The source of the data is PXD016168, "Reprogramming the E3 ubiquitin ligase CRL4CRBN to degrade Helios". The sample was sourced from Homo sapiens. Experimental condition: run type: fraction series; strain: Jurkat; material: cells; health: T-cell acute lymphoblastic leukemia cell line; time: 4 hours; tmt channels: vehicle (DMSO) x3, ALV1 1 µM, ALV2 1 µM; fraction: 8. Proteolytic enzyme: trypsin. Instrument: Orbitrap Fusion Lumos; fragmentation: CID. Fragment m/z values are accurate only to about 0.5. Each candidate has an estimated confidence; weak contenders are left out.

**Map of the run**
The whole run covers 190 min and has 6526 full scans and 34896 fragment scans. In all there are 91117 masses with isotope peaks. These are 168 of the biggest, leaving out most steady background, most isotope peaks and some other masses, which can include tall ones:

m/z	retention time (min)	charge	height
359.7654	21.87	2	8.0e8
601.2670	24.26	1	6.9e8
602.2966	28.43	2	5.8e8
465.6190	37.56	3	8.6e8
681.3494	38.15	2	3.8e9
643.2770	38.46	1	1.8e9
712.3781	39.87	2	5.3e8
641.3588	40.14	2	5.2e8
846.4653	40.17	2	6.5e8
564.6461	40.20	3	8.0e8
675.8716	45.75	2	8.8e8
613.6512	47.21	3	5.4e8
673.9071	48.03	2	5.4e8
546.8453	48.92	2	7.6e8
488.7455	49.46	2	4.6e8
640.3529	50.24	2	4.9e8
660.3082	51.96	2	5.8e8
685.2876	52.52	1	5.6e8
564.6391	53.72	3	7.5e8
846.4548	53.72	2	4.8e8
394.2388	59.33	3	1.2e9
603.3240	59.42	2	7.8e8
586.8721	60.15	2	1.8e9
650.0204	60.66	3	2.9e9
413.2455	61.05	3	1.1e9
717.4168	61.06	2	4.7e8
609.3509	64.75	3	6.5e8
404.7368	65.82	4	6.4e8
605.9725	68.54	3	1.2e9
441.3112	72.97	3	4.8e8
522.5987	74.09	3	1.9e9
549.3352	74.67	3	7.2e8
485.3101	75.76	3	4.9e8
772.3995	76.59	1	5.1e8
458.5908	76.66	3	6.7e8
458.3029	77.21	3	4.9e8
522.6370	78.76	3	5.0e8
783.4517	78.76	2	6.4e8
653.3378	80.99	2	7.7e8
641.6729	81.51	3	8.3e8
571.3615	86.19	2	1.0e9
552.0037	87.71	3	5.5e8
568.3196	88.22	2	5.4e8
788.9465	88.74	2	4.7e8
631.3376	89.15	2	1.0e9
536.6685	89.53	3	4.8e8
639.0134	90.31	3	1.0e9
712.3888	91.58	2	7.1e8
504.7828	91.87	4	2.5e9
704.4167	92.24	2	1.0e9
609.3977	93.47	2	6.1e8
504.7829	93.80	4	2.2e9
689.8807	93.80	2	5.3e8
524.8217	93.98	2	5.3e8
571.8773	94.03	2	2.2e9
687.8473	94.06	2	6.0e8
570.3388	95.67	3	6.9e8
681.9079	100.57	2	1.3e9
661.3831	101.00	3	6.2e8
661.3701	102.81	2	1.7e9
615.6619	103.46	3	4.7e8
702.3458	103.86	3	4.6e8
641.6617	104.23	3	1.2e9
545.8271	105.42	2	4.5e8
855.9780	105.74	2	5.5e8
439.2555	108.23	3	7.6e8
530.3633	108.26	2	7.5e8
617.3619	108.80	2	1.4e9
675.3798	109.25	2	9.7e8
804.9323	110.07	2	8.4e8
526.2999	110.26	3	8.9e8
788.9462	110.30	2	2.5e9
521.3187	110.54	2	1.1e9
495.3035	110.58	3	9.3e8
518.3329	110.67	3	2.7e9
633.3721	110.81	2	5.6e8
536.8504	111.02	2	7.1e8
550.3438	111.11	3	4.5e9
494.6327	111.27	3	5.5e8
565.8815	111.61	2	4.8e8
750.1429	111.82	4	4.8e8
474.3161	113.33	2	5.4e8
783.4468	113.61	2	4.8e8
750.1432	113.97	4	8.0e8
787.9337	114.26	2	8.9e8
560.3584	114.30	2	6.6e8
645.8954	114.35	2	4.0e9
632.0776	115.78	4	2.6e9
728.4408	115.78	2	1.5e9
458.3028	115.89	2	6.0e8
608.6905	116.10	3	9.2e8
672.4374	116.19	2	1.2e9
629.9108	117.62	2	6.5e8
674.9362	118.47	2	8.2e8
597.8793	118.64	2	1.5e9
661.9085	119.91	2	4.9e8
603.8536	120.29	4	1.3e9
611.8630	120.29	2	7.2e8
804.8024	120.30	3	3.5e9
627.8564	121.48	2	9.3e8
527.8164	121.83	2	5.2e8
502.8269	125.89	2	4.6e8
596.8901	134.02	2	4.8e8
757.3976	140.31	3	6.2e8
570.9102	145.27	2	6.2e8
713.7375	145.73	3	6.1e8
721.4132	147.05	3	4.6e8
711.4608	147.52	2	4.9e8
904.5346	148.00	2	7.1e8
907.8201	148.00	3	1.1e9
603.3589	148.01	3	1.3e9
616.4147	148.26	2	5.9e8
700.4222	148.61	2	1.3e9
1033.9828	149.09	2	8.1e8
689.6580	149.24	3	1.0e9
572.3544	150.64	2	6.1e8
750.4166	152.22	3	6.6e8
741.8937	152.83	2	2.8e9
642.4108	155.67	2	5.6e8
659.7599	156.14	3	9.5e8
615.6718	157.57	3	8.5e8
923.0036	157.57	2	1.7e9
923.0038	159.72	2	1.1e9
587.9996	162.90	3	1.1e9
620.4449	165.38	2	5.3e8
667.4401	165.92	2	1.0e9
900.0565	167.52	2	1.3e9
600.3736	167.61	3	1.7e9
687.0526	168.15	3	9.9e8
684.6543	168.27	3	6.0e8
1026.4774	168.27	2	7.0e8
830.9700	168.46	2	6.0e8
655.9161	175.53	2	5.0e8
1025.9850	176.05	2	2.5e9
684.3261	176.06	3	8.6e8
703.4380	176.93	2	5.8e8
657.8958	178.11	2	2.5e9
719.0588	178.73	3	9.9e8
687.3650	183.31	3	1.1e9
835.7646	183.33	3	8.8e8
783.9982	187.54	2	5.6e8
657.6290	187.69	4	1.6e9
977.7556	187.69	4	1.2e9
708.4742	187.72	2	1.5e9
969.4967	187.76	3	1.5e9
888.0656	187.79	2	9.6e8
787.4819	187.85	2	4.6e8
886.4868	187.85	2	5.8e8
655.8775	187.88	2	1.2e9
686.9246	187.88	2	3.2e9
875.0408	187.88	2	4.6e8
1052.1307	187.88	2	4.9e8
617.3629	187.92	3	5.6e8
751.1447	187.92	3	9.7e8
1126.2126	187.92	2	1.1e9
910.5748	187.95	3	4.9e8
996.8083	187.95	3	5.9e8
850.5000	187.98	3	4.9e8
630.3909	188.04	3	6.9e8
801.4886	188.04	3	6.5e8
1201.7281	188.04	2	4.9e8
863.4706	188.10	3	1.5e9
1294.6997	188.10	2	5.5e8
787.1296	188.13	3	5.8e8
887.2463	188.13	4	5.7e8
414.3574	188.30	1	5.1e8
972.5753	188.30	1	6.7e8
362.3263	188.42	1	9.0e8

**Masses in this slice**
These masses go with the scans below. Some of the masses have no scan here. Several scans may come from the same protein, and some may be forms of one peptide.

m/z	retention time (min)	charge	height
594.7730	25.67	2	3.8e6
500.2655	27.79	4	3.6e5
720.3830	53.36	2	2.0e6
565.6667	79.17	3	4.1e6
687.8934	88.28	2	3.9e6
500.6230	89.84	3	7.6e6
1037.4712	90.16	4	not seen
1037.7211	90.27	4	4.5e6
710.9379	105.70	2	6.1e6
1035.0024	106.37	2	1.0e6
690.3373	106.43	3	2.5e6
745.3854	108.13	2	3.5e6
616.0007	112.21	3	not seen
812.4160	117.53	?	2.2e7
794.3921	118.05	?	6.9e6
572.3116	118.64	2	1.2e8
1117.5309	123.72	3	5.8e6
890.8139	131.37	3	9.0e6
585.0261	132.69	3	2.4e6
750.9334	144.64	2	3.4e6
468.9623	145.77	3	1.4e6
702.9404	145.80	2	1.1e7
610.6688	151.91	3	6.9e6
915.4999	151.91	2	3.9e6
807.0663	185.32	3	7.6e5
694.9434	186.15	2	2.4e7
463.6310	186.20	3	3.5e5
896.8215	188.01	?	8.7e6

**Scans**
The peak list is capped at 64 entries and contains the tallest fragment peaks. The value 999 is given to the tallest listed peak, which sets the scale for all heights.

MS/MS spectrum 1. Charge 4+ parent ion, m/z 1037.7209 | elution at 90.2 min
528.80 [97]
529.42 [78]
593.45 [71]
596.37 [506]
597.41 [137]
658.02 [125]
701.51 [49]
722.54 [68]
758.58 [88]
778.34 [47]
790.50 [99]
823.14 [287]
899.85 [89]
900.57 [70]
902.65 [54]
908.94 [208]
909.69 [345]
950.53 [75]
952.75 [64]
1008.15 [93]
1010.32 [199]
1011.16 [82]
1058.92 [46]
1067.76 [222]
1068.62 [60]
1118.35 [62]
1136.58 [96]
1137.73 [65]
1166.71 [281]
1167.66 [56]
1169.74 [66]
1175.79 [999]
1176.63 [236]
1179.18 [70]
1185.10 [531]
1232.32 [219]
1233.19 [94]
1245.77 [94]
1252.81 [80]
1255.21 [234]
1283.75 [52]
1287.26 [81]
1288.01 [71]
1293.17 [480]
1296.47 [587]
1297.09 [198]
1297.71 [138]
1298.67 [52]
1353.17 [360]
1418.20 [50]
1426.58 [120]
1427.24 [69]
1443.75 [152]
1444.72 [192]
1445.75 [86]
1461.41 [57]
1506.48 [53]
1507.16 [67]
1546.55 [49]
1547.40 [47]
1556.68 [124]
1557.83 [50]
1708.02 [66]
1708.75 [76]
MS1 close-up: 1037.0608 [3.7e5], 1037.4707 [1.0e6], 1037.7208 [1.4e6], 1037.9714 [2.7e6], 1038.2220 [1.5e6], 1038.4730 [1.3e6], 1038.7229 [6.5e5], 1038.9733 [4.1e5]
Interpreted peaks: {"1175.79": "b19 2+", "1296.47": "y11 or b21 2+", "1185.10": "b29 3+", "596.37": "y5", "1293.17": "b32 3+", "1353.17": "b22 2+", "823.14": "b12 2+", "1166.71": "y20 2+ or b19-H2O 2+", "1255.21": "b31 3+", "1067.76": "b17 2+", "1232.32": "b20 2+", "908.94": "b14 2+", "1010.32": "b16 2+", "1443.75": "y12", "597.41": "y5 M+1", "658.02": "b9 2+", "1556.68": "y13 or b25 2+", "1426.58": "b23 2+ or y12-NH3", "790.50": "y7", "528.80": "b7 2+", "1136.58": "y10", "1008.15": "y17 2+", "899.85": "y15 2+ or b14-H2O 2+", "758.58": "b11 2+", "1252.81": "y22 2+", "950.53": "y8", "593.45": "b8 2+", "722.54": "y12 2+", "1137.73": "y10 M+1", "952.75": "b15 2+", "701.51": "b10 2+", "1546.55": "y27 2+"}
Sequences that fit:
1) (tmt)-QQAVREDEESNEGDSDDTDLQ(deam)IFC(cam)VSC(cam)GHPINPR, long shot, 25%
2) (tmt)-QQAVREDEESN(deam)EGDSDDTDLQIFC(cam)VSC(cam)GHPINPR, long shot, 25%
3) (tmt)-QQAVREDEESNEGDSDDTDLQIFC(cam)VSC(cam)GHPINPR via the M+1 peak, long shot, 15%
Protein: CXXC-type zinc finger protein 1 (CXXC1, Q9P0U4), if the peptide is right

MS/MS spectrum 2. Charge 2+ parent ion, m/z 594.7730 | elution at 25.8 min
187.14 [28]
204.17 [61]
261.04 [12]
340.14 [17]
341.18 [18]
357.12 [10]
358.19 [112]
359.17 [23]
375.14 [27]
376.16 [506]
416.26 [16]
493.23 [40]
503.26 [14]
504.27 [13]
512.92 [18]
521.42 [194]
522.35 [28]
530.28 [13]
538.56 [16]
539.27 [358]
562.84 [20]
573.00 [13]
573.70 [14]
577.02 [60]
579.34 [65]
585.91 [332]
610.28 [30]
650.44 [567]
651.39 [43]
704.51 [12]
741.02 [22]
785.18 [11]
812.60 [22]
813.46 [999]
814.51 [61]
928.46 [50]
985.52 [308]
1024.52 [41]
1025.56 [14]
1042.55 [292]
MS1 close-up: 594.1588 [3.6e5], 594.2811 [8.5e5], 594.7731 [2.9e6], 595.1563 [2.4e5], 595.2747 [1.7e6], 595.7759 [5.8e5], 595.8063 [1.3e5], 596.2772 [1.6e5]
Interpreted peaks: {"813.46": "b5", "650.44": "b4", "376.16": "y4", "539.27": "y5", "585.91": "precursor-H2O 2+", "985.52": "b7", "1042.55": "b8", "358.19": "y4-H2O", "579.34": "b3", "814.51": "b5 M+1", "204.17": "y2", "928.46": "b6", "651.39": "b4 M+1", "1024.52": "b8-H2O", "610.28": "y6", "187.14": "y2-NH3", "416.26": "b2"}
Sequences that fit:
1) (tmt)-ADYAYN(deam)GGQ, very likely, 95%
Protein: Protein unc-119 homolog B (UNC119B, A6NIH7)

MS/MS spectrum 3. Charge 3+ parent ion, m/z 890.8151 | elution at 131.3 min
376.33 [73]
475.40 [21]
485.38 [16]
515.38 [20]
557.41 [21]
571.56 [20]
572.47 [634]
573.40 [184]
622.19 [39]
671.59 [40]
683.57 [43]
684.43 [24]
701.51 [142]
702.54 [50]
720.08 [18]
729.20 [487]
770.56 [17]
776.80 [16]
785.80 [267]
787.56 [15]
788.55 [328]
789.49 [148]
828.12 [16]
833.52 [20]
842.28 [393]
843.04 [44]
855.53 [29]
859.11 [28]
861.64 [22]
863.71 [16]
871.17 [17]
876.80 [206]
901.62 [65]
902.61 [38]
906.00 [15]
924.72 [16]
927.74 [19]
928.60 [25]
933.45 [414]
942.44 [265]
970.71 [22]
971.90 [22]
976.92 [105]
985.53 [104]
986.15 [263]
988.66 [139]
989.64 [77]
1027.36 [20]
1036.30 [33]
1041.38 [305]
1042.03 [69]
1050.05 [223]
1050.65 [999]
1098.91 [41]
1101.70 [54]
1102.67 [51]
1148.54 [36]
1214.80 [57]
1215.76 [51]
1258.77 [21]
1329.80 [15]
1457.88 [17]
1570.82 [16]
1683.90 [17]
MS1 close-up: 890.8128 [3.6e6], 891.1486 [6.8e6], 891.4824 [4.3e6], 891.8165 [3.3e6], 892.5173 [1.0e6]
Interpreted peaks: {"572.47": "y3", "729.20": "b10 2+", "933.45": "b14-H2O 2+ or b14-NH3 2+", "842.28": "b12 2+", "788.55": "y5", "785.80": "b11 2+", "942.44": "b14 2+", "1050.05": "b16 2+", "876.80": "b13-H2O 2+ or b13-NH3 2+", "573.40": "y3 M+1", "789.49": "y5 M+1", "701.51": "y4", "988.66": "y7", "976.92": "b15-H2O 2+ or b15-NH3 2+", "985.53": "b15 2+", "989.64": "y7 M+1", "376.33": "y1", "901.62": "y6", "1214.80": "y9", "1101.70": "y8", "1215.76": "y9 M+1", "702.54": "y4 M+1", "683.57": "y4-H2O", "671.59": "b9 2+", "902.61": "y6 M+1", "855.53": "b5", "970.71": "y7-H2O", "475.40": "y2", "557.41": "b7 2+", "515.38": "b2", "1329.80": "y10"}
Sequences that fit:
1) (tmt)-REPENEEEVDILSLSEPVK(tmt), near certain, 99%
Protein: YEATS domain-containing protein 2 (YEATS2, Q9ULM3)

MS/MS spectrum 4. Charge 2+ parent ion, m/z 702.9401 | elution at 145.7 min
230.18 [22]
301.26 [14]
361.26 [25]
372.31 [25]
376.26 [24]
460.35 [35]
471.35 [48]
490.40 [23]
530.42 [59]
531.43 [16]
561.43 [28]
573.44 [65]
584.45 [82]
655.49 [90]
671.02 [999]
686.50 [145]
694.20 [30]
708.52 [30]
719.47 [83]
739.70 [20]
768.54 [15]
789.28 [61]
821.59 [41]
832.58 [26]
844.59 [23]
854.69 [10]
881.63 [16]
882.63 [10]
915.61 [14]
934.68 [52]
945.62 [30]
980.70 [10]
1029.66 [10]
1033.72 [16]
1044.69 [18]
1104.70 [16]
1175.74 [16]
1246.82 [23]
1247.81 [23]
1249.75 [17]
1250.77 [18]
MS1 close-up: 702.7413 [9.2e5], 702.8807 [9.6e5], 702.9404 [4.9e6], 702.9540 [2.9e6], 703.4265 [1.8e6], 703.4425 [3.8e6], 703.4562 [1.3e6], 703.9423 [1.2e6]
Interpreted peaks: {"686.50": "b4", "719.47": "y4", "573.44": "b3", "460.35": "b2", "945.62": "y6", "694.20": "precursor-H2O 2+", "832.58": "y5", "361.26": "b1", "376.26": "y1", "882.63": "b6", "1029.66": "b7"}
Sequences that fit:
1) (tmt)-MVLLPVM(ox)K(tmt), near certain, 99%
Protein: Spermatid perinuclear RNA-binding protein (STRBP, Q96SI9)

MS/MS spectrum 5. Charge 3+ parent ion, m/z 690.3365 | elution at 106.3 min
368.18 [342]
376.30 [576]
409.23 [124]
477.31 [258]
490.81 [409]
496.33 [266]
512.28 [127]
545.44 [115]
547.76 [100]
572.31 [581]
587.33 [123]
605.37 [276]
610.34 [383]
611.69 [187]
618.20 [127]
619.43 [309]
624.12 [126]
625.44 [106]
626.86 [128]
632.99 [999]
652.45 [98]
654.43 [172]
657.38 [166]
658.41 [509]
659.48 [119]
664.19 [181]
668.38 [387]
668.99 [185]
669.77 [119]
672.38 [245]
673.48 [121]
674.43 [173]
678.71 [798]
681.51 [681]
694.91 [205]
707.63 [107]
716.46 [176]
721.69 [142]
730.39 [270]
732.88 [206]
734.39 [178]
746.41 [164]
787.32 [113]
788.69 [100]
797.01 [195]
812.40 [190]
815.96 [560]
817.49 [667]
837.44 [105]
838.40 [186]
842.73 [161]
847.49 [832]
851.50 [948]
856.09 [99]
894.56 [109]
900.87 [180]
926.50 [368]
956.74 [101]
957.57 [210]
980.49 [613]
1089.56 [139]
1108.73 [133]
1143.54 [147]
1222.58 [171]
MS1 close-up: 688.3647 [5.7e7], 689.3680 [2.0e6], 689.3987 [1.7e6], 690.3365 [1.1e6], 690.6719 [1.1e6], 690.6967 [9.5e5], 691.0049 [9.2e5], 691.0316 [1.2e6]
Interpreted peaks: {"851.50": "b14 2+", "681.51": "y7", "817.49": "b6", "980.49": "b7", "572.31": "b8 2+", "815.96": "b13 2+", "610.34": "y6", "926.50": "y9", "368.18": "y3", "605.37": "a4", "730.39": "b11 2+", "496.33": "y5", "957.57": "b16 2+", "694.91": "b10 2+", "812.40": "y8", "900.87": "b15 2+", "746.41": "b5", "1143.54": "b8", "1089.56": "y10", "626.86": "y11 2+", "545.44": "y10 2+", "787.32": "b12 2+"}
Sequences that fit:
1) (tmt)-DSNSLAYYNMANGAVIH, near certain, 99%
Protein: Splicing factor 3A subunit 1 (SF3A1, Q15459)

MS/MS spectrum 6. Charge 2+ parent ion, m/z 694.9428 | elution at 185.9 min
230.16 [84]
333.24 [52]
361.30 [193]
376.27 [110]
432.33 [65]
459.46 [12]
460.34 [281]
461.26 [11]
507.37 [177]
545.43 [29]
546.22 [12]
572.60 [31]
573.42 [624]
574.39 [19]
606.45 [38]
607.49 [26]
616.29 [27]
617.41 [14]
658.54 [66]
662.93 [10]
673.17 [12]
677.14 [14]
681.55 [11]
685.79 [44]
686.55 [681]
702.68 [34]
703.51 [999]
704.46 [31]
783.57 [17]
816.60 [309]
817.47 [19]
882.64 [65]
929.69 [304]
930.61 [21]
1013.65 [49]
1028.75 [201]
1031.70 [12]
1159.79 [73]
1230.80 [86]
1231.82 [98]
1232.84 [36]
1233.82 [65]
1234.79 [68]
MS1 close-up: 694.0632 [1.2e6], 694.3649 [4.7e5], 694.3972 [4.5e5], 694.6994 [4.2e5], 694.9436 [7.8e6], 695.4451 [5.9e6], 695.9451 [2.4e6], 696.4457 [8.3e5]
Compared with scan 4, the neutral mass is about 15.99 Da lighter. Recurring here: scan 4's b1, b2, b3, b6 and y1. Shifted by that mass: that scan's b7 to 1013.65, y4 to 703.51, y5 to 816.60, y6 to 929.69.
Interpreted peaks: {"703.51": "y4", "573.42": "b3", "816.60": "y5", "929.69": "y6", "460.34": "b2", "1028.75": "y7", "361.30": "b1", "507.37": "y2", "376.27": "y1", "658.54": "a4", "882.64": "b6", "432.33": "a2", "333.24": "a1", "1013.65": "b7", "606.45": "y3", "704.46": "y4 M+1", "545.43": "a3", "930.61": "y6 M+1", "817.47": "y5 M+1", "574.39": "b3 M+1", "783.57": "b5", "461.26": "b2 M+1"}
Sequences that fit:
1) (tmt)-MVLLPVMK(tmt), near certain, 99%
Protein: Spermatid perinuclear RNA-binding protein (STRBP, Q96SI9)

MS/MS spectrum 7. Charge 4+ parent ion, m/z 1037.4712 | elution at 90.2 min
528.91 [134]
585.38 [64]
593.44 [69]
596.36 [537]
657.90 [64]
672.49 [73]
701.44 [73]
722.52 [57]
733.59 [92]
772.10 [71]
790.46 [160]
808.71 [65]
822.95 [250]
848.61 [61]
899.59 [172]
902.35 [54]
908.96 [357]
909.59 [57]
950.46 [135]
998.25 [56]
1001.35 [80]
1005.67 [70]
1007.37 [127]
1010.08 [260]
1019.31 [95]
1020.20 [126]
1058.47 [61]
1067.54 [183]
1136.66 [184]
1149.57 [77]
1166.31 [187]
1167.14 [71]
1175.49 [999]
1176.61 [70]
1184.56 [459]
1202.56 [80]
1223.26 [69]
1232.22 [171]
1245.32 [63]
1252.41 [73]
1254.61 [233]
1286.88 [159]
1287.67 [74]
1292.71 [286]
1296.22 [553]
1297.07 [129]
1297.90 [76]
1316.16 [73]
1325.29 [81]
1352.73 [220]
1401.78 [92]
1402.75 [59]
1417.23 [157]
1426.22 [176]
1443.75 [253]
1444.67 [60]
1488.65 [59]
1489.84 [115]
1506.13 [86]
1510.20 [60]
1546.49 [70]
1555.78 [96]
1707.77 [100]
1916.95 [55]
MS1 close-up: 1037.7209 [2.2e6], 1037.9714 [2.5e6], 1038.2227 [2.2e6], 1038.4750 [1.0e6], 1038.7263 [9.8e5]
Interpreted peaks: {"1175.49": "b19 2+", "1296.22": "b21 2+", "596.36": "y5", "1184.56": "b29 3+", "908.96": "b14 2+", "1292.71": "b32 3+", "1010.08": "b16 2+", "1443.75": "y12", "822.95": "b12 2+", "1254.61": "b31 3+", "1352.73": "b22 2+", "1166.31": "y20 2+", "1136.66": "y10", "1067.54": "b17 2+", "1426.22": "b23 2+", "899.59": "y15 2+", "1232.22": "b20 2+", "790.46": "y7", "1417.23": "y25 2+ or b23-H2O 2+", "950.46": "y8", "528.91": "b7 2+", "1007.37": "y17 2+", "1707.77": "b28 2+", "1555.78": "b25 2+", "733.59": "y6", "1401.78": "b10", "1506.13": "b24 2+", "1325.29": "b33 3+", "1252.41": "y22 2+", "701.44": "b10 2+", "593.44": "b8 2+", "657.90": "b9 2+", "1058.47": "b17-H2O 2+", "1444.67": "y12 M+1", "1402.75": "b10 M+1", "722.52": "y12 2+"}
Sequences that fit:
1) (tmt)-QQAVREDEESNEGDSDDTDLQIFC(cam)VSC(cam)GHPINPR, near certain, 99%
Protein: CXXC-type zinc finger protein 1 (CXXC1, Q9P0U4)

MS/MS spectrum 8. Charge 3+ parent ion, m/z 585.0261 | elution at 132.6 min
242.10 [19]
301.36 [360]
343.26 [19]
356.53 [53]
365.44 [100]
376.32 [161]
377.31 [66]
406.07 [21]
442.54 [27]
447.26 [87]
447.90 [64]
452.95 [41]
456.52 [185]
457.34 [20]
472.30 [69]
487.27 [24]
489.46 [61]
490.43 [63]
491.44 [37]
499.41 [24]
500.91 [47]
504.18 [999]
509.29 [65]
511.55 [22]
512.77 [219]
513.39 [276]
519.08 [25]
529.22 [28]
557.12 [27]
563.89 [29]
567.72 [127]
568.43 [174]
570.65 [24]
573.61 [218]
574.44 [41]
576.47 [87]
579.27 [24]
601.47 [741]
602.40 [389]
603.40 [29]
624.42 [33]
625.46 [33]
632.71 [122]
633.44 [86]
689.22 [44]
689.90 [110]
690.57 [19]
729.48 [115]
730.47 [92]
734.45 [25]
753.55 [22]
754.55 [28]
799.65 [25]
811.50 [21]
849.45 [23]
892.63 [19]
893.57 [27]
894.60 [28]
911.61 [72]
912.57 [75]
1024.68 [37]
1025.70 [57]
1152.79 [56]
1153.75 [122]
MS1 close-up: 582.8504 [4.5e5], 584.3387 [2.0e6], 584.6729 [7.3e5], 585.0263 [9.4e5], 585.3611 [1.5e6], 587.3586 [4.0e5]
Interpreted peaks: {"504.18": "y2 or b8-H2O 2+", "601.47": "y3", "602.40": "y3 M+1", "301.36": "y3 2+", "512.77": "b8 2+", "456.52": "b7 2+", "376.32": "y1", "729.48": "y4", "689.90": "b11 2+", "365.44": "y4 2+", "447.26": "b7-H2O 2+", "911.61": "b7", "472.30": "y6 2+", "1152.79": "b9", "500.91": "y7 2+", "1024.68": "b8", "624.42": "b4", "893.57": "b7-H2O", "753.55": "b5", "343.26": "b1"}
Sequences that fit:
1) (tmt)-LPALEGTLQPQK(tmt), near certain, 99%
Protein: [F-actin]-monooxygenase MICAL3 (MICAL3, Q7RTP6)

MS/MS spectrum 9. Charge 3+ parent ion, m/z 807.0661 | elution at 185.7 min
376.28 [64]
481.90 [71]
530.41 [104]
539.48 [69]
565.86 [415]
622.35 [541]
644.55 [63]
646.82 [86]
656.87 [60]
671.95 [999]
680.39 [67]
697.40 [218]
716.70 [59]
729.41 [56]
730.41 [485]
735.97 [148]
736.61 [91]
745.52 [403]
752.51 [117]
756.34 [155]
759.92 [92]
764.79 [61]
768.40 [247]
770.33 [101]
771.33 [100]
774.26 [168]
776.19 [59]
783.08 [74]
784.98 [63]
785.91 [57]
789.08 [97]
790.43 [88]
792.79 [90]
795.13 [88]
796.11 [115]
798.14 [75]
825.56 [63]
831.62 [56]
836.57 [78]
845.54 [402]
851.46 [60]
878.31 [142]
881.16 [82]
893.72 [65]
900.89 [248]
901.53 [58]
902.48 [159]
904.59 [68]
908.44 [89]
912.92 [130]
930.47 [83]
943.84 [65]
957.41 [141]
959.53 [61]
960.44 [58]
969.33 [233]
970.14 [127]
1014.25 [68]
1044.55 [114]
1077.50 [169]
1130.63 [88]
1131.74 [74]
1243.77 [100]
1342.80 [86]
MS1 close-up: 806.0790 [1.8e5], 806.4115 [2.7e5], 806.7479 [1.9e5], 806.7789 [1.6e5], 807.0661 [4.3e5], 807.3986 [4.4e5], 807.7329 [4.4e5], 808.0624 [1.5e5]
Interpreted peaks: none made
Sequences that fit: not identified

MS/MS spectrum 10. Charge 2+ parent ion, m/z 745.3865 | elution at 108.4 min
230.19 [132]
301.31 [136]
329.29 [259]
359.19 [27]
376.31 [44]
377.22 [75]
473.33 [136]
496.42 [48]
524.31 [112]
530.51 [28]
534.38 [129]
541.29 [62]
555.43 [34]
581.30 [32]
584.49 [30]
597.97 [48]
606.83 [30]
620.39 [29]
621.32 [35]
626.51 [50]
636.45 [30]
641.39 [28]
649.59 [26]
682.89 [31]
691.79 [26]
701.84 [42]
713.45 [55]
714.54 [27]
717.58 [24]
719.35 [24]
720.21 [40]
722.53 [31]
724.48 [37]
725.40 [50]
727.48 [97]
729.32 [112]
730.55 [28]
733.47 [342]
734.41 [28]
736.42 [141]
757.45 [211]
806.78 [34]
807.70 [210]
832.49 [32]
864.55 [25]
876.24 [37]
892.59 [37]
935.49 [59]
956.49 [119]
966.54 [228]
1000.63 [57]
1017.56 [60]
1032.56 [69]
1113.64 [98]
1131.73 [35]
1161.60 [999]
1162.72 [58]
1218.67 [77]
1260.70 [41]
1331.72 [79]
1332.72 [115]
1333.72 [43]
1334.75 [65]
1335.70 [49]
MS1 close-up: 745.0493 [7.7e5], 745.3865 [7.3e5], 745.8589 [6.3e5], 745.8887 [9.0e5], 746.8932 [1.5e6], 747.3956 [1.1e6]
Interpreted peaks: {"1161.60": "y9", "733.47": "y5", "329.29": "b1", "757.45": "b5", "736.42": "precursor-H2O 2+", "301.31": "a1", "1218.67": "b8", "1032.56": "b7", "935.49": "y7", "1162.72": "y9 M+1", "555.43": "b3", "581.30": "y9 2+", "734.41": "y5 M+1"}
Sequences that fit:
1) (tmt)-VPESDFQWPR, near certain, 98%
Protein: Phosphorylase b kinase regulatory subunit alpha, liver isoform (PHKA2, P46019)

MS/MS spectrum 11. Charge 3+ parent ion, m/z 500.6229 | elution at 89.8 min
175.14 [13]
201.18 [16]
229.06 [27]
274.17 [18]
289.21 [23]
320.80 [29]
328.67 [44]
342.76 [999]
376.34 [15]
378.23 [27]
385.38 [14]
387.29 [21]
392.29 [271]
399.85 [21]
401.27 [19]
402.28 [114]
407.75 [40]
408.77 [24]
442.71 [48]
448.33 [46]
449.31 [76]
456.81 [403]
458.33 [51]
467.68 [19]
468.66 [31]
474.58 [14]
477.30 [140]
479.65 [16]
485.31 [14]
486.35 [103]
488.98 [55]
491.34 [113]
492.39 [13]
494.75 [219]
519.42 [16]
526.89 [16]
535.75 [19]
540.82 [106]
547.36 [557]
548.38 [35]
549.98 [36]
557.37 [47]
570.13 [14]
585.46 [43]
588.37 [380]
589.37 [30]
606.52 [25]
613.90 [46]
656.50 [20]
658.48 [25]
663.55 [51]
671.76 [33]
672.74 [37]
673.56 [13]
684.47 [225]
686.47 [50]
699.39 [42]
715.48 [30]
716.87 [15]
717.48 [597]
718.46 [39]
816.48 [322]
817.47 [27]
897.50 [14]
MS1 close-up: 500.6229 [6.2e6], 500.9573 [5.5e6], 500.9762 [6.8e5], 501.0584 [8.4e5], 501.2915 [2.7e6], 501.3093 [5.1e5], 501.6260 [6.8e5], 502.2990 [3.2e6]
Interpreted peaks: {"342.76": "b4 2+", "717.48": "y6", "547.36": "b3", "456.81": "b6 2+", "588.37": "y5", "816.48": "y7", "392.29": "b5 2+", "684.47": "b4", "494.75": "precursor-H2O 3+", "477.30": "y8 2+", "402.28": "y3", "491.34": "b7-H2O 2+", "540.82": "b8-H2O 2+", "663.55": "b10 2+", "448.33": "b2", "699.39": "y6-H2O", "718.46": "y6 M+1", "549.98": "b8 2+", "548.38": "b3 M+1", "589.37": "y5 M+1", "817.47": "y7 M+1", "606.52": "b9 2+", "289.21": "y2"}
Sequences that fit:
1) (tmt)-FAVHVESVLNR, near certain, 99%
Protein: Phosphorylase b kinase regulatory subunit alpha, liver isoform (PHKA2, P46019)

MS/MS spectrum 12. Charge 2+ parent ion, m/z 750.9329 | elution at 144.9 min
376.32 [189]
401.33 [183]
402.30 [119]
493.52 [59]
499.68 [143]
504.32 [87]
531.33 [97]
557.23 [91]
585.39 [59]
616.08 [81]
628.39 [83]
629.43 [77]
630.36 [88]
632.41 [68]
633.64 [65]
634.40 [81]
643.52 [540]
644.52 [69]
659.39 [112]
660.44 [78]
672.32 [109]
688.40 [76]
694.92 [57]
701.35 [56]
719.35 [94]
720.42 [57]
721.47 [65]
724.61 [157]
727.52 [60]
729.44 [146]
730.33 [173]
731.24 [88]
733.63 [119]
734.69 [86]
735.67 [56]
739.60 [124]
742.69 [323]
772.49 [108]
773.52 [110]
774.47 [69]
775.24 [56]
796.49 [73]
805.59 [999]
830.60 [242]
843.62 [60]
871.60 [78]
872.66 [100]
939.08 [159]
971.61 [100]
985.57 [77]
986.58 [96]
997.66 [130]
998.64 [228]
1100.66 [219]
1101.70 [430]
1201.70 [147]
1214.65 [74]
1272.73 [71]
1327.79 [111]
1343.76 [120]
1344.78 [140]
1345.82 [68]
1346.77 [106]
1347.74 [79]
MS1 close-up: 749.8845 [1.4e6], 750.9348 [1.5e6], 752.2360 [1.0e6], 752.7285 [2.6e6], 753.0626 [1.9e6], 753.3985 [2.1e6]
Interpreted peaks: {"1100.66": "b8", "401.33": "y3", "729.44": "y6", "402.30": "b2", "659.39": "b4", "772.49": "b5", "531.33": "b3", "630.36": "y5", "871.60": "b6", "985.57": "b7", "843.62": "a6"}
Sequences that fit:
1) (tmt)-ATEQLVNDILR, very likely, 90%
Protein: YEATS domain-containing protein 2 (YEATS2, Q9ULM3)

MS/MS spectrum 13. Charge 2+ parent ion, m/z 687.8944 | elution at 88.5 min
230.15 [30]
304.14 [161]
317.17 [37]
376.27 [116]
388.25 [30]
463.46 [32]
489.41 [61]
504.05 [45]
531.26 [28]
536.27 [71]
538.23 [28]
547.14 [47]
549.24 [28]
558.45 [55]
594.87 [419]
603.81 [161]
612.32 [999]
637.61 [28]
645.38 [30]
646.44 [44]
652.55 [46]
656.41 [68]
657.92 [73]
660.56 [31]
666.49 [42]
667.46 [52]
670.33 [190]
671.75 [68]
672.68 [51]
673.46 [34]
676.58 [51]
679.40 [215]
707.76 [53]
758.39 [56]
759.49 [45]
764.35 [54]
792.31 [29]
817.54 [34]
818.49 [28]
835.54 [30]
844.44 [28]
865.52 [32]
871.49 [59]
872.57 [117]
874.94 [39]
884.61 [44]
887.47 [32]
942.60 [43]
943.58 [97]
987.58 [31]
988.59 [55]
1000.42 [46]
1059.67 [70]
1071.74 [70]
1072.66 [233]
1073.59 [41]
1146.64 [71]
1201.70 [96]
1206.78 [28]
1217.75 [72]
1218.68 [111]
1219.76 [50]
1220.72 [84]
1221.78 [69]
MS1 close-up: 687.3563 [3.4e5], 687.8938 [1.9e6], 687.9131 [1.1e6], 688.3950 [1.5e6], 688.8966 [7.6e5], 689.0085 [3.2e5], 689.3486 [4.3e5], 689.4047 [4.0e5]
Interpreted peaks: {"304.14": "y2", "1071.74": "b9", "871.49": "b7", "758.39": "b6", "558.45": "b4", "942.60": "b8", "317.17": "b1", "817.54": "y7", "987.58": "y9", "645.38": "b5", "388.25": "b2"}
Sequences that fit:
1) (tmt)-SAGLSLLAEER, very likely, 85%
Protein: N-terminal Xaa-Pro-Lys N-methyltransferase 1 (NTMT1, Q9BV86)

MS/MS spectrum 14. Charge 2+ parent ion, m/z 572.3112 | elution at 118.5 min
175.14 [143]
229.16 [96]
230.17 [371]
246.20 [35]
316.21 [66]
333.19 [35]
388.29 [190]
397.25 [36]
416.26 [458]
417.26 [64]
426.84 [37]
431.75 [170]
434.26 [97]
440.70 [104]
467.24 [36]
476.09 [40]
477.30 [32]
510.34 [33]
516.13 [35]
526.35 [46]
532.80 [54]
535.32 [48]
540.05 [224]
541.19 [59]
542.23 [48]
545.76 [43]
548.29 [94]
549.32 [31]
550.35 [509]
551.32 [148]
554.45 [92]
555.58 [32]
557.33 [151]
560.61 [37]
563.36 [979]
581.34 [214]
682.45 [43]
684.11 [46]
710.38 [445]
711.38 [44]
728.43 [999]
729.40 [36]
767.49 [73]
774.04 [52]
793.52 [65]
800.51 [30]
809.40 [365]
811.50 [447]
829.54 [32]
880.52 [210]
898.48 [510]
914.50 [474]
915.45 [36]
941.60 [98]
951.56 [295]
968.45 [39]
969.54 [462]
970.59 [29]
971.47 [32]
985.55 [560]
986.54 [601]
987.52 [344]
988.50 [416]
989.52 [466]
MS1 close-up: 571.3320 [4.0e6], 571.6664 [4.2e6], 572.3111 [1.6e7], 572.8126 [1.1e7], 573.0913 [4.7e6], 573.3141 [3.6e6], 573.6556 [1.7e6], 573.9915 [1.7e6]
Interpreted peaks: {"728.43": "y6", "898.48": "b5", "969.54": "b6", "416.26": "b1", "811.50": "b4", "710.38": "b3", "951.56": "b6-H2O", "581.34": "y5", "880.52": "b5-H2O", "388.29": "a1", "175.14": "y1", "941.60": "a6", "434.26": "y4", "229.16": "y2-NH3", "316.21": "y3-NH3", "793.52": "b4-H2O", "535.32": "a2", "682.45": "a3", "729.40": "y6 M+1", "246.20": "y2", "333.19": "y3", "970.59": "b6 M+1"}
Sequences that fit:
1) (tmt)-WFFTSAR, near certain, 99%
Protein: Pre-rRNA-processing protein TSR1 homolog (TSR1, Q2NL82)

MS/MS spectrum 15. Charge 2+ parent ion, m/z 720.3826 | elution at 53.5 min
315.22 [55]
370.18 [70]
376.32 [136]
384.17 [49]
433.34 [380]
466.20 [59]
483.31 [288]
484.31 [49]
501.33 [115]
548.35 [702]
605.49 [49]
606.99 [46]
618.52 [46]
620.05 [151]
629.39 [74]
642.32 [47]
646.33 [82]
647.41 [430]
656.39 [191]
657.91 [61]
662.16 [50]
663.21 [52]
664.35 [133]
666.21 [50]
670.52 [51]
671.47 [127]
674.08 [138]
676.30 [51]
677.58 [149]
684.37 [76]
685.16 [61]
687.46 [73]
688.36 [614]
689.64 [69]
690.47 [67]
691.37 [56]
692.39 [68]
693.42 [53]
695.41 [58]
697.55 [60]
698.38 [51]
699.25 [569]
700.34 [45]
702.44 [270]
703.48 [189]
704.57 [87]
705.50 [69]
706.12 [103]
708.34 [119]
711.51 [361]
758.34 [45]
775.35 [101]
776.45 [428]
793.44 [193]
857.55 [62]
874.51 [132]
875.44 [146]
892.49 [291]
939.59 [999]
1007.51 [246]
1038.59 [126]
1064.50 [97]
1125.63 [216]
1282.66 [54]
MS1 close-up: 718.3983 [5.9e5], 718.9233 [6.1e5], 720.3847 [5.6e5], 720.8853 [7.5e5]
Interpreted peaks: {"939.59": "y6", "548.35": "y3", "647.41": "y4", "776.45": "y5", "433.34": "y2", "711.51": "precursor-H2O 2+", "892.49": "b8", "483.31": "b5-H2O", "1007.51": "b9", "1125.63": "y8", "793.44": "b7", "620.05": "y9 2+", "875.44": "b8-NH3", "376.32": "y1", "664.35": "b6", "874.51": "b8-H2O", "1038.59": "y7", "501.33": "b5", "775.35": "b7-H2O", "1064.50": "b10", "646.33": "b6-H2O", "629.39": "y4-H2O", "315.22": "b3", "384.17": "b4-H2O"}
Sequences that fit:
1) SNISVYEVDGK(tmt), near certain, 99%
Protein: Histone acetyltransferase KAT8 (KAT8, Q9H7Z6)

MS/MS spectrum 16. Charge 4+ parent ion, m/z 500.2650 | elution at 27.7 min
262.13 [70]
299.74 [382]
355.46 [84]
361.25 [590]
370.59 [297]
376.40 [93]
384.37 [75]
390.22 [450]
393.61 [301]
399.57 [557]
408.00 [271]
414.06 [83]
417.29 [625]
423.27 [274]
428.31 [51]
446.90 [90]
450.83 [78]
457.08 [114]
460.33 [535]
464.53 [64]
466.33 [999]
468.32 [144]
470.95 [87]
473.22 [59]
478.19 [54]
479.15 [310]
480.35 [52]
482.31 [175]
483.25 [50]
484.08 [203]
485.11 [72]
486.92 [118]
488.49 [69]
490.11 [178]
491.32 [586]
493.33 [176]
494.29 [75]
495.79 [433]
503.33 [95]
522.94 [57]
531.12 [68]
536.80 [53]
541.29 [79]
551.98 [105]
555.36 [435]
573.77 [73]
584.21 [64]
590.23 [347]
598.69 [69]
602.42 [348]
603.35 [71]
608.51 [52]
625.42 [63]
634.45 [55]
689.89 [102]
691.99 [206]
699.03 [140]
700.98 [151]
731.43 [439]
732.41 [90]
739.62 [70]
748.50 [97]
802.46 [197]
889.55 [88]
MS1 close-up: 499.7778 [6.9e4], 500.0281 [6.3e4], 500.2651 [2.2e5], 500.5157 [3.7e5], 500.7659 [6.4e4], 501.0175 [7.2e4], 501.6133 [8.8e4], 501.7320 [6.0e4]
Interpreted peaks: {"466.33": "b10 3+ or b2-NH3", "390.22": "y3", "731.43": "y6", "555.36": "b7 2+", "495.79": "precursor-H2O 4+", "299.74": "b3 2+", "602.42": "y5", "691.99": "y12-H2O 2+", "802.46": "y7", "700.98": "y12 2+", "699.03": "b10 2+", "486.92": "b6 2+", "689.89": "b10-H2O 2+", "748.50": "b11 2+", "503.33": "y4", "732.41": "y6 M+1", "889.55": "y8", "603.35": "y5 M+1", "262.13": "y2", "634.45": "b9 2+"}
Sequences that fit:
1) (tmt)-RPDSTWHSAEVIQSR, near certain, 99%
Protein: Histone acetyltransferase KAT8 (KAT8, Q9H7Z6)

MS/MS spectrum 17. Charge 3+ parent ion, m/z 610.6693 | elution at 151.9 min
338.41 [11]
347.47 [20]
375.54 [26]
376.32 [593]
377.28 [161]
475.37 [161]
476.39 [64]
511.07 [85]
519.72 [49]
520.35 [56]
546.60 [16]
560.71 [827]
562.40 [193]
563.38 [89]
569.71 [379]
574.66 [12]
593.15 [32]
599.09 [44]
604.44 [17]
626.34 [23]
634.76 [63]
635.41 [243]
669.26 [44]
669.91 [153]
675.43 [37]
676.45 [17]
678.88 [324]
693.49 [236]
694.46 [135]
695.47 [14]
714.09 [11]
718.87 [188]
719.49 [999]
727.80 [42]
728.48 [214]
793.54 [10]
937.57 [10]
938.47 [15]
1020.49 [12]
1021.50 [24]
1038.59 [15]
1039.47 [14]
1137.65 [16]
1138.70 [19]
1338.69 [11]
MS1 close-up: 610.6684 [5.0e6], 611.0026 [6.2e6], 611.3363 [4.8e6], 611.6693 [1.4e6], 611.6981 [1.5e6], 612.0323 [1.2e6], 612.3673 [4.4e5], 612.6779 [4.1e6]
Interpreted peaks: {"560.71": "b9-H2O 2+", "376.32": "y1", "569.71": "b9 2+", "693.49": "y4", "562.40": "y3", "718.87": "b12-H2O 2+", "377.28": "y1 M+1", "475.37": "y2", "694.46": "y4 M+1", "563.38": "y3 M+1", "511.07": "b8-H2O 2+", "476.39": "y2 M+1", "634.76": "b10 2+", "519.72": "b8 2+", "669.26": "b11-H2O 2+", "727.80": "b12 2+", "675.43": "y4-H2O", "347.47": "y4 2+", "676.45": "y4-H2O M+1", "1137.65": "b9", "1038.59": "b8", "937.57": "b7"}
Sequences that fit:
1) (tmt)-AFATMGETVMSVK(tmt), near certain, 99%
Protein: tRNA selenocysteine 1-associated protein 1 (TRNAU1AP, Q9NX07)

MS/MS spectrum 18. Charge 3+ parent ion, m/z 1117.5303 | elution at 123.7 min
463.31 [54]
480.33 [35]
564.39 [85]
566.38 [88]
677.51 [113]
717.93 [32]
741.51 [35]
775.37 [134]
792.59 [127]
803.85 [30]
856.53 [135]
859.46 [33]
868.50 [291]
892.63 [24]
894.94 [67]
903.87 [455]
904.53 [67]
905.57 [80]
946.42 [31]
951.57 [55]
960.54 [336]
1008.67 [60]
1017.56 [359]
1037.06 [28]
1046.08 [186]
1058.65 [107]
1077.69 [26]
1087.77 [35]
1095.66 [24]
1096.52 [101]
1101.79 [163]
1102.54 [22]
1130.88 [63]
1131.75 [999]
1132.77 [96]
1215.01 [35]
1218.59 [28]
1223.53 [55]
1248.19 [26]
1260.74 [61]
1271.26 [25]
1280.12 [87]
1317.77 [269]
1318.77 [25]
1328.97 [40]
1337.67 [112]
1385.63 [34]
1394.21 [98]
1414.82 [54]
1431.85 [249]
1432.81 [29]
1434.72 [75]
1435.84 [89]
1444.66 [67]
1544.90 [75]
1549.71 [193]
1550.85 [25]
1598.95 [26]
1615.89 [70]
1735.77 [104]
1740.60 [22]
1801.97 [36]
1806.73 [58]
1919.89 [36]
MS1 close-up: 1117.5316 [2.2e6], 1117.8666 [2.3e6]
Interpreted peaks: {"1131.75": "y8", "903.87": "b15 2+", "1017.56": "b17 2+", "960.54": "b16 2+", "868.50": "b14 2+", "1317.77": "y10", "1431.85": "y11", "1549.71": "b12", "1046.08": "b18 2+", "1101.79": "b19-H2O 2+", "856.53": "b6", "775.37": "b12 2+", "792.59": "y5", "677.51": "y4", "1337.67": "b23 2+", "1058.65": "b8", "1735.77": "b14", "1394.21": "b24 2+", "1132.77": "y8 M+1", "1435.84": "b25-H2O 2+", "566.38": "a4 or y8 2+", "1280.12": "b22 2+", "564.39": "y3", "905.57": "y6", "1434.72": "b11", "1544.90": "y12", "1615.89": "y13", "894.94": "b15-H2O 2+", "1444.66": "b25 2+", "1260.74": "y9", "1008.67": "b17-H2O 2+", "1806.73": "b15", "951.57": "b16-H2O 2+", "1223.53": "b21 2+", "1414.82": "y11-NH3", "1801.97": "y15", "1919.89": "b16", "480.33": "b2", "741.51": "b5", "859.46": "b14-H2O 2+", "717.93": "b11 2+", "803.85": "b13 2+", "1432.81": "y11 M+1", "1037.06": "b18-H2O 2+", "1218.59": "b9", "1598.95": "y13-NH3", "1248.19": "y21 2+", "1318.77": "y10 M+1", "1550.85": "b12 M+1", "1271.26": "b22-H2O 2+", "892.63": "y15-H2O 2+"}
Sequences that fit:
1) (tmt)-LHGGFDSDC(cam)SEDGEALNGEPELDLTSK(tmt), near certain, 99%
Protein: GTP-binding protein 1 (GTPBP1, O00178)

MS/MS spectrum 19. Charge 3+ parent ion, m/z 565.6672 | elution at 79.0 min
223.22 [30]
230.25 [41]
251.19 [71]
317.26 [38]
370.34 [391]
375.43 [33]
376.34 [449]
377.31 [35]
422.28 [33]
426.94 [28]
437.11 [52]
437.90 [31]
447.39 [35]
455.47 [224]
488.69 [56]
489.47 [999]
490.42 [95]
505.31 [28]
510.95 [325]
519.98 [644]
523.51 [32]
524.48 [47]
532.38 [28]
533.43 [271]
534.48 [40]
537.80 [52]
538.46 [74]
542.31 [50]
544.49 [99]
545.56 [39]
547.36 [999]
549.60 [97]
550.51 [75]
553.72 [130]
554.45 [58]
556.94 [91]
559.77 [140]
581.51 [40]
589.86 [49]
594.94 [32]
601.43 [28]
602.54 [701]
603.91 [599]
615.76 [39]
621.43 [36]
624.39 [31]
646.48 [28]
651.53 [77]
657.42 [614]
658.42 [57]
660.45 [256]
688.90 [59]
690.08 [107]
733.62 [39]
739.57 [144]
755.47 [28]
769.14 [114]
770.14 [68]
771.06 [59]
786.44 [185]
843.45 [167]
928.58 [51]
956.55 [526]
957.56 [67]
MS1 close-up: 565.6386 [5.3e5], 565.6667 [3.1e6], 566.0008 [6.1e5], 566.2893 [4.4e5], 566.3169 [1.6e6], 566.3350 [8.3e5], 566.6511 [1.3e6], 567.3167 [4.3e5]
Interpreted peaks: {"489.47": "y2", "547.36": "b8 2+", "602.54": "y3", "519.98": "y7 2+", "657.42": "b4", "603.91": "b9 2+", "956.55": "b7", "376.34": "y1", "370.34": "y4 2+", "660.45": "b10 2+", "455.47": "y6 2+", "786.44": "b5", "843.45": "b6", "739.57": "y4", "559.77": "precursor-H2O 3+", "690.08": "y10 2+", "490.42": "y2 M+1", "957.56": "b7 M+1", "658.42": "b4 M+1", "542.31": "b3", "317.26": "b1", "377.31": "y1 M+1", "426.94": "y5 2+"}
Sequences that fit:
1) (tmt)-SPQDEGLHLLK(tmt), near certain, 99%
Protein: [F-actin]-monooxygenase MICAL3 (MICAL3, Q7RTP6)

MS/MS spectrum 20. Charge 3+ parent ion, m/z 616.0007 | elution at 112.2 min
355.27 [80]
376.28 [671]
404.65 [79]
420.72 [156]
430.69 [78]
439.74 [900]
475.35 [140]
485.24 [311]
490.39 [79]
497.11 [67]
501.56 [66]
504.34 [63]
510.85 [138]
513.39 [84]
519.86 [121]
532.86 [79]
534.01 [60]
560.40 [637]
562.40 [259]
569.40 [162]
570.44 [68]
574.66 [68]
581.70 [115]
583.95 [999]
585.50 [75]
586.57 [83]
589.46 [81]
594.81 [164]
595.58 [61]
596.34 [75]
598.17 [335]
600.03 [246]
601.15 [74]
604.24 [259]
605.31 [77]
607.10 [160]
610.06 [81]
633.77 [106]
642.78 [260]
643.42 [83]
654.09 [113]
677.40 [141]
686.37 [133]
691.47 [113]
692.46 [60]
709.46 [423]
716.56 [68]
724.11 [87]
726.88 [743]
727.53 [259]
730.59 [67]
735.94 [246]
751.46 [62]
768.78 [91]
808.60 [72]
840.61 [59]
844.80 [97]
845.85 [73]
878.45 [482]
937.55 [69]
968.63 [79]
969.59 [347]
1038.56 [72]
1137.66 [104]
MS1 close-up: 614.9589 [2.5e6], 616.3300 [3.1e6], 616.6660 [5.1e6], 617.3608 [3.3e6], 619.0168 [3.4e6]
Compared with scan 17, the neutral mass is about 15.99 Da heavier. Shared peaks include scan 17's b7, b9, b9 2+, y1, y2 and y3. Moved by the same mass, divided by the ion's charge: scan 17's b10 2+ to 642.78, b12 2+ to 735.94, y4 to 709.46, y4 2+ to 355.27.
Interpreted peaks: {"726.88": "b12-H2O 2+", "376.28": "y1", "560.40": "b9-H2O 2+", "709.46": "y4", "642.78": "b10 2+", "562.40": "y3", "735.94": "b12 2+", "569.40": "b9 2+", "677.40": "b11-H2O 2+", "475.35": "y2", "510.85": "b8-H2O 2+ or y7-H2O 2+", "686.37": "b11 2+", "519.86": "y7 2+ or b8 2+", "1137.66": "b9", "610.06": "precursor-H2O 3+", "355.27": "y4 2+", "937.55": "b7", "751.46": "b5"}
Sequences that fit:
1) (tmt)-AFATMGETVM(ox)SVK(tmt), near certain, 99%
Protein: tRNA selenocysteine 1-associated protein 1 (TRNAU1AP, Q9NX07)

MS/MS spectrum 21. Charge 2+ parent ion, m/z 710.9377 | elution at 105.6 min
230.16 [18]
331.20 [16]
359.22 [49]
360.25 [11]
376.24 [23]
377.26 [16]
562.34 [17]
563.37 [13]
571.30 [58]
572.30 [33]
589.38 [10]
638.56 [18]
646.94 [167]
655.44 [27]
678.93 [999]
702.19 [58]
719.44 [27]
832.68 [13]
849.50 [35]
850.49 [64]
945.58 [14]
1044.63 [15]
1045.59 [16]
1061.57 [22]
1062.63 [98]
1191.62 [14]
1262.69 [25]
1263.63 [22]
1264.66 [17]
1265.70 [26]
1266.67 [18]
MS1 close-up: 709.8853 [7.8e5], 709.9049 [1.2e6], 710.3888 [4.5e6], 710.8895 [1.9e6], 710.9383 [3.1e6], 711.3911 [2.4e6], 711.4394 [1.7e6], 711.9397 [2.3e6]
Compared with scan 4, this peptide measures about 16.00 Da heavier. Shared peaks include scan 4's y1 and y4. Shifted by that mass: scan 4's b3 to 589.38, b7 to 1045.59.
Interpreted peaks: {"571.30": "b3-H2O", "359.22": "y1-NH3", "719.44": "y4", "376.24": "y1", "1045.59": "b7", "360.25": "y1-NH3 M+1", "589.38": "b3"}
Sequences that fit:
1) (tmt)-M(ox)VLLPVM(ox)K(tmt), very likely, 90%
Protein: Spermatid perinuclear RNA-binding protein (STRBP, Q96SI9)

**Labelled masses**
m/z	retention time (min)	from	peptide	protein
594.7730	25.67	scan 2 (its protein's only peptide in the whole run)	(tmt)-ADYAYN(deam)GGQ	UNC119B (rests on one peptide)
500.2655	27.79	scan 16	(tmt)-RPDSTWHSAEVIQSR	KAT8
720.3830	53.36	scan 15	SNISVYEVDGK(tmt)	KAT8
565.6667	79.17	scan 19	(tmt)-SPQDEGLHLLK(tmt)	MICAL3
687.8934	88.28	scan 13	(tmt)-SAGLSLLAEER	NTMT1
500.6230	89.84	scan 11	(tmt)-FAVHVESVLNR	PHKA2
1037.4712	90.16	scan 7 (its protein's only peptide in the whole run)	(tmt)-QQAVREDEESNEGDSDDTDLQIFC(cam)VSC(cam)GHPINPR	CXXC1 (rests on one peptide)
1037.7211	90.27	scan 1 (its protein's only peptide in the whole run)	(tmt)-QQAVREDEESNEGDSDDTDLQ(deam)IFC(cam)VSC(cam)GHPINPR (only a guess)	CXXC1, if the peptide is right (rests on one peptide)
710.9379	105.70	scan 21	(tmt)-M(ox)VLLPVM(ox)K(tmt)	STRBP
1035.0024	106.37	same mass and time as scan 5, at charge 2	(tmt)-DSNSLAYYNMANGAVIH	SF3A1
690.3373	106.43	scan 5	(tmt)-DSNSLAYYNMANGAVIH	SF3A1
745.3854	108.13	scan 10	(tmt)-VPESDFQWPR	PHKA2
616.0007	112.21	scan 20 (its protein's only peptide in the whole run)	(tmt)-AFATMGETVM(ox)SVK(tmt)	TRNAU1AP (rests on one peptide)
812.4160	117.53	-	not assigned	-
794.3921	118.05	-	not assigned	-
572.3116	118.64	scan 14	(tmt)-WFFTSAR	TSR1
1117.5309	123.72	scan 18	(tmt)-LHGGFDSDC(cam)SEDGEALNGEPELDLTSK(tmt)	GTPBP1
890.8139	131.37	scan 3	(tmt)-REPENEEEVDILSLSEPVK(tmt)	YEATS2
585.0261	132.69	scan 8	(tmt)-LPALEGTLQPQK(tmt)	MICAL3
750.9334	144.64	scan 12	(tmt)-ATEQLVNDILR	YEATS2
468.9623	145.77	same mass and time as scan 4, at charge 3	(tmt)-MVLLPVM(ox)K(tmt)	STRBP
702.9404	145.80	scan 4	(tmt)-MVLLPVM(ox)K(tmt)	STRBP
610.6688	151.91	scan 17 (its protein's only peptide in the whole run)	(tmt)-AFATMGETVMSVK(tmt)	TRNAU1AP (rests on one peptide)
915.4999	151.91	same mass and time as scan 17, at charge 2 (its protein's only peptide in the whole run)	(tmt)-AFATMGETVMSVK(tmt)	TRNAU1AP (rests on one peptide)
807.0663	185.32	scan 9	not assigned	-
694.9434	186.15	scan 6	(tmt)-MVLLPVMK(tmt)	STRBP
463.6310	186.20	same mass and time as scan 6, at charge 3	(tmt)-MVLLPVMK(tmt)	STRBP
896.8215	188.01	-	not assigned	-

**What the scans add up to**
- Scans 3 and 12: 2 peptides of YEATS domain-containing protein 2 (YEATS2, Q9ULM3). These scans cover residues 1286-1304 and 1363-1373 of its 1422 residues.
- Scans 8 and 19: 2 peptides of [F-actin]-monooxygenase MICAL3 (MICAL3, Q7RTP6). These scans cover residues 1371-1381 and 1568-1579 of its 2002 residues.
- Scans 10 and 11: 2 peptides of Phosphorylase b kinase regulatory subunit alpha, liver isoform (PHKA2, P46019). These scans cover residues 743-752 and 1120-1130 of its 1235 residues.
- Scans 15 and 16: 2 peptides of Histone acetyltransferase KAT8 (KAT8, Q9H7Z6). These scans cover residues 65-79 and 244-254 of its 458 residues.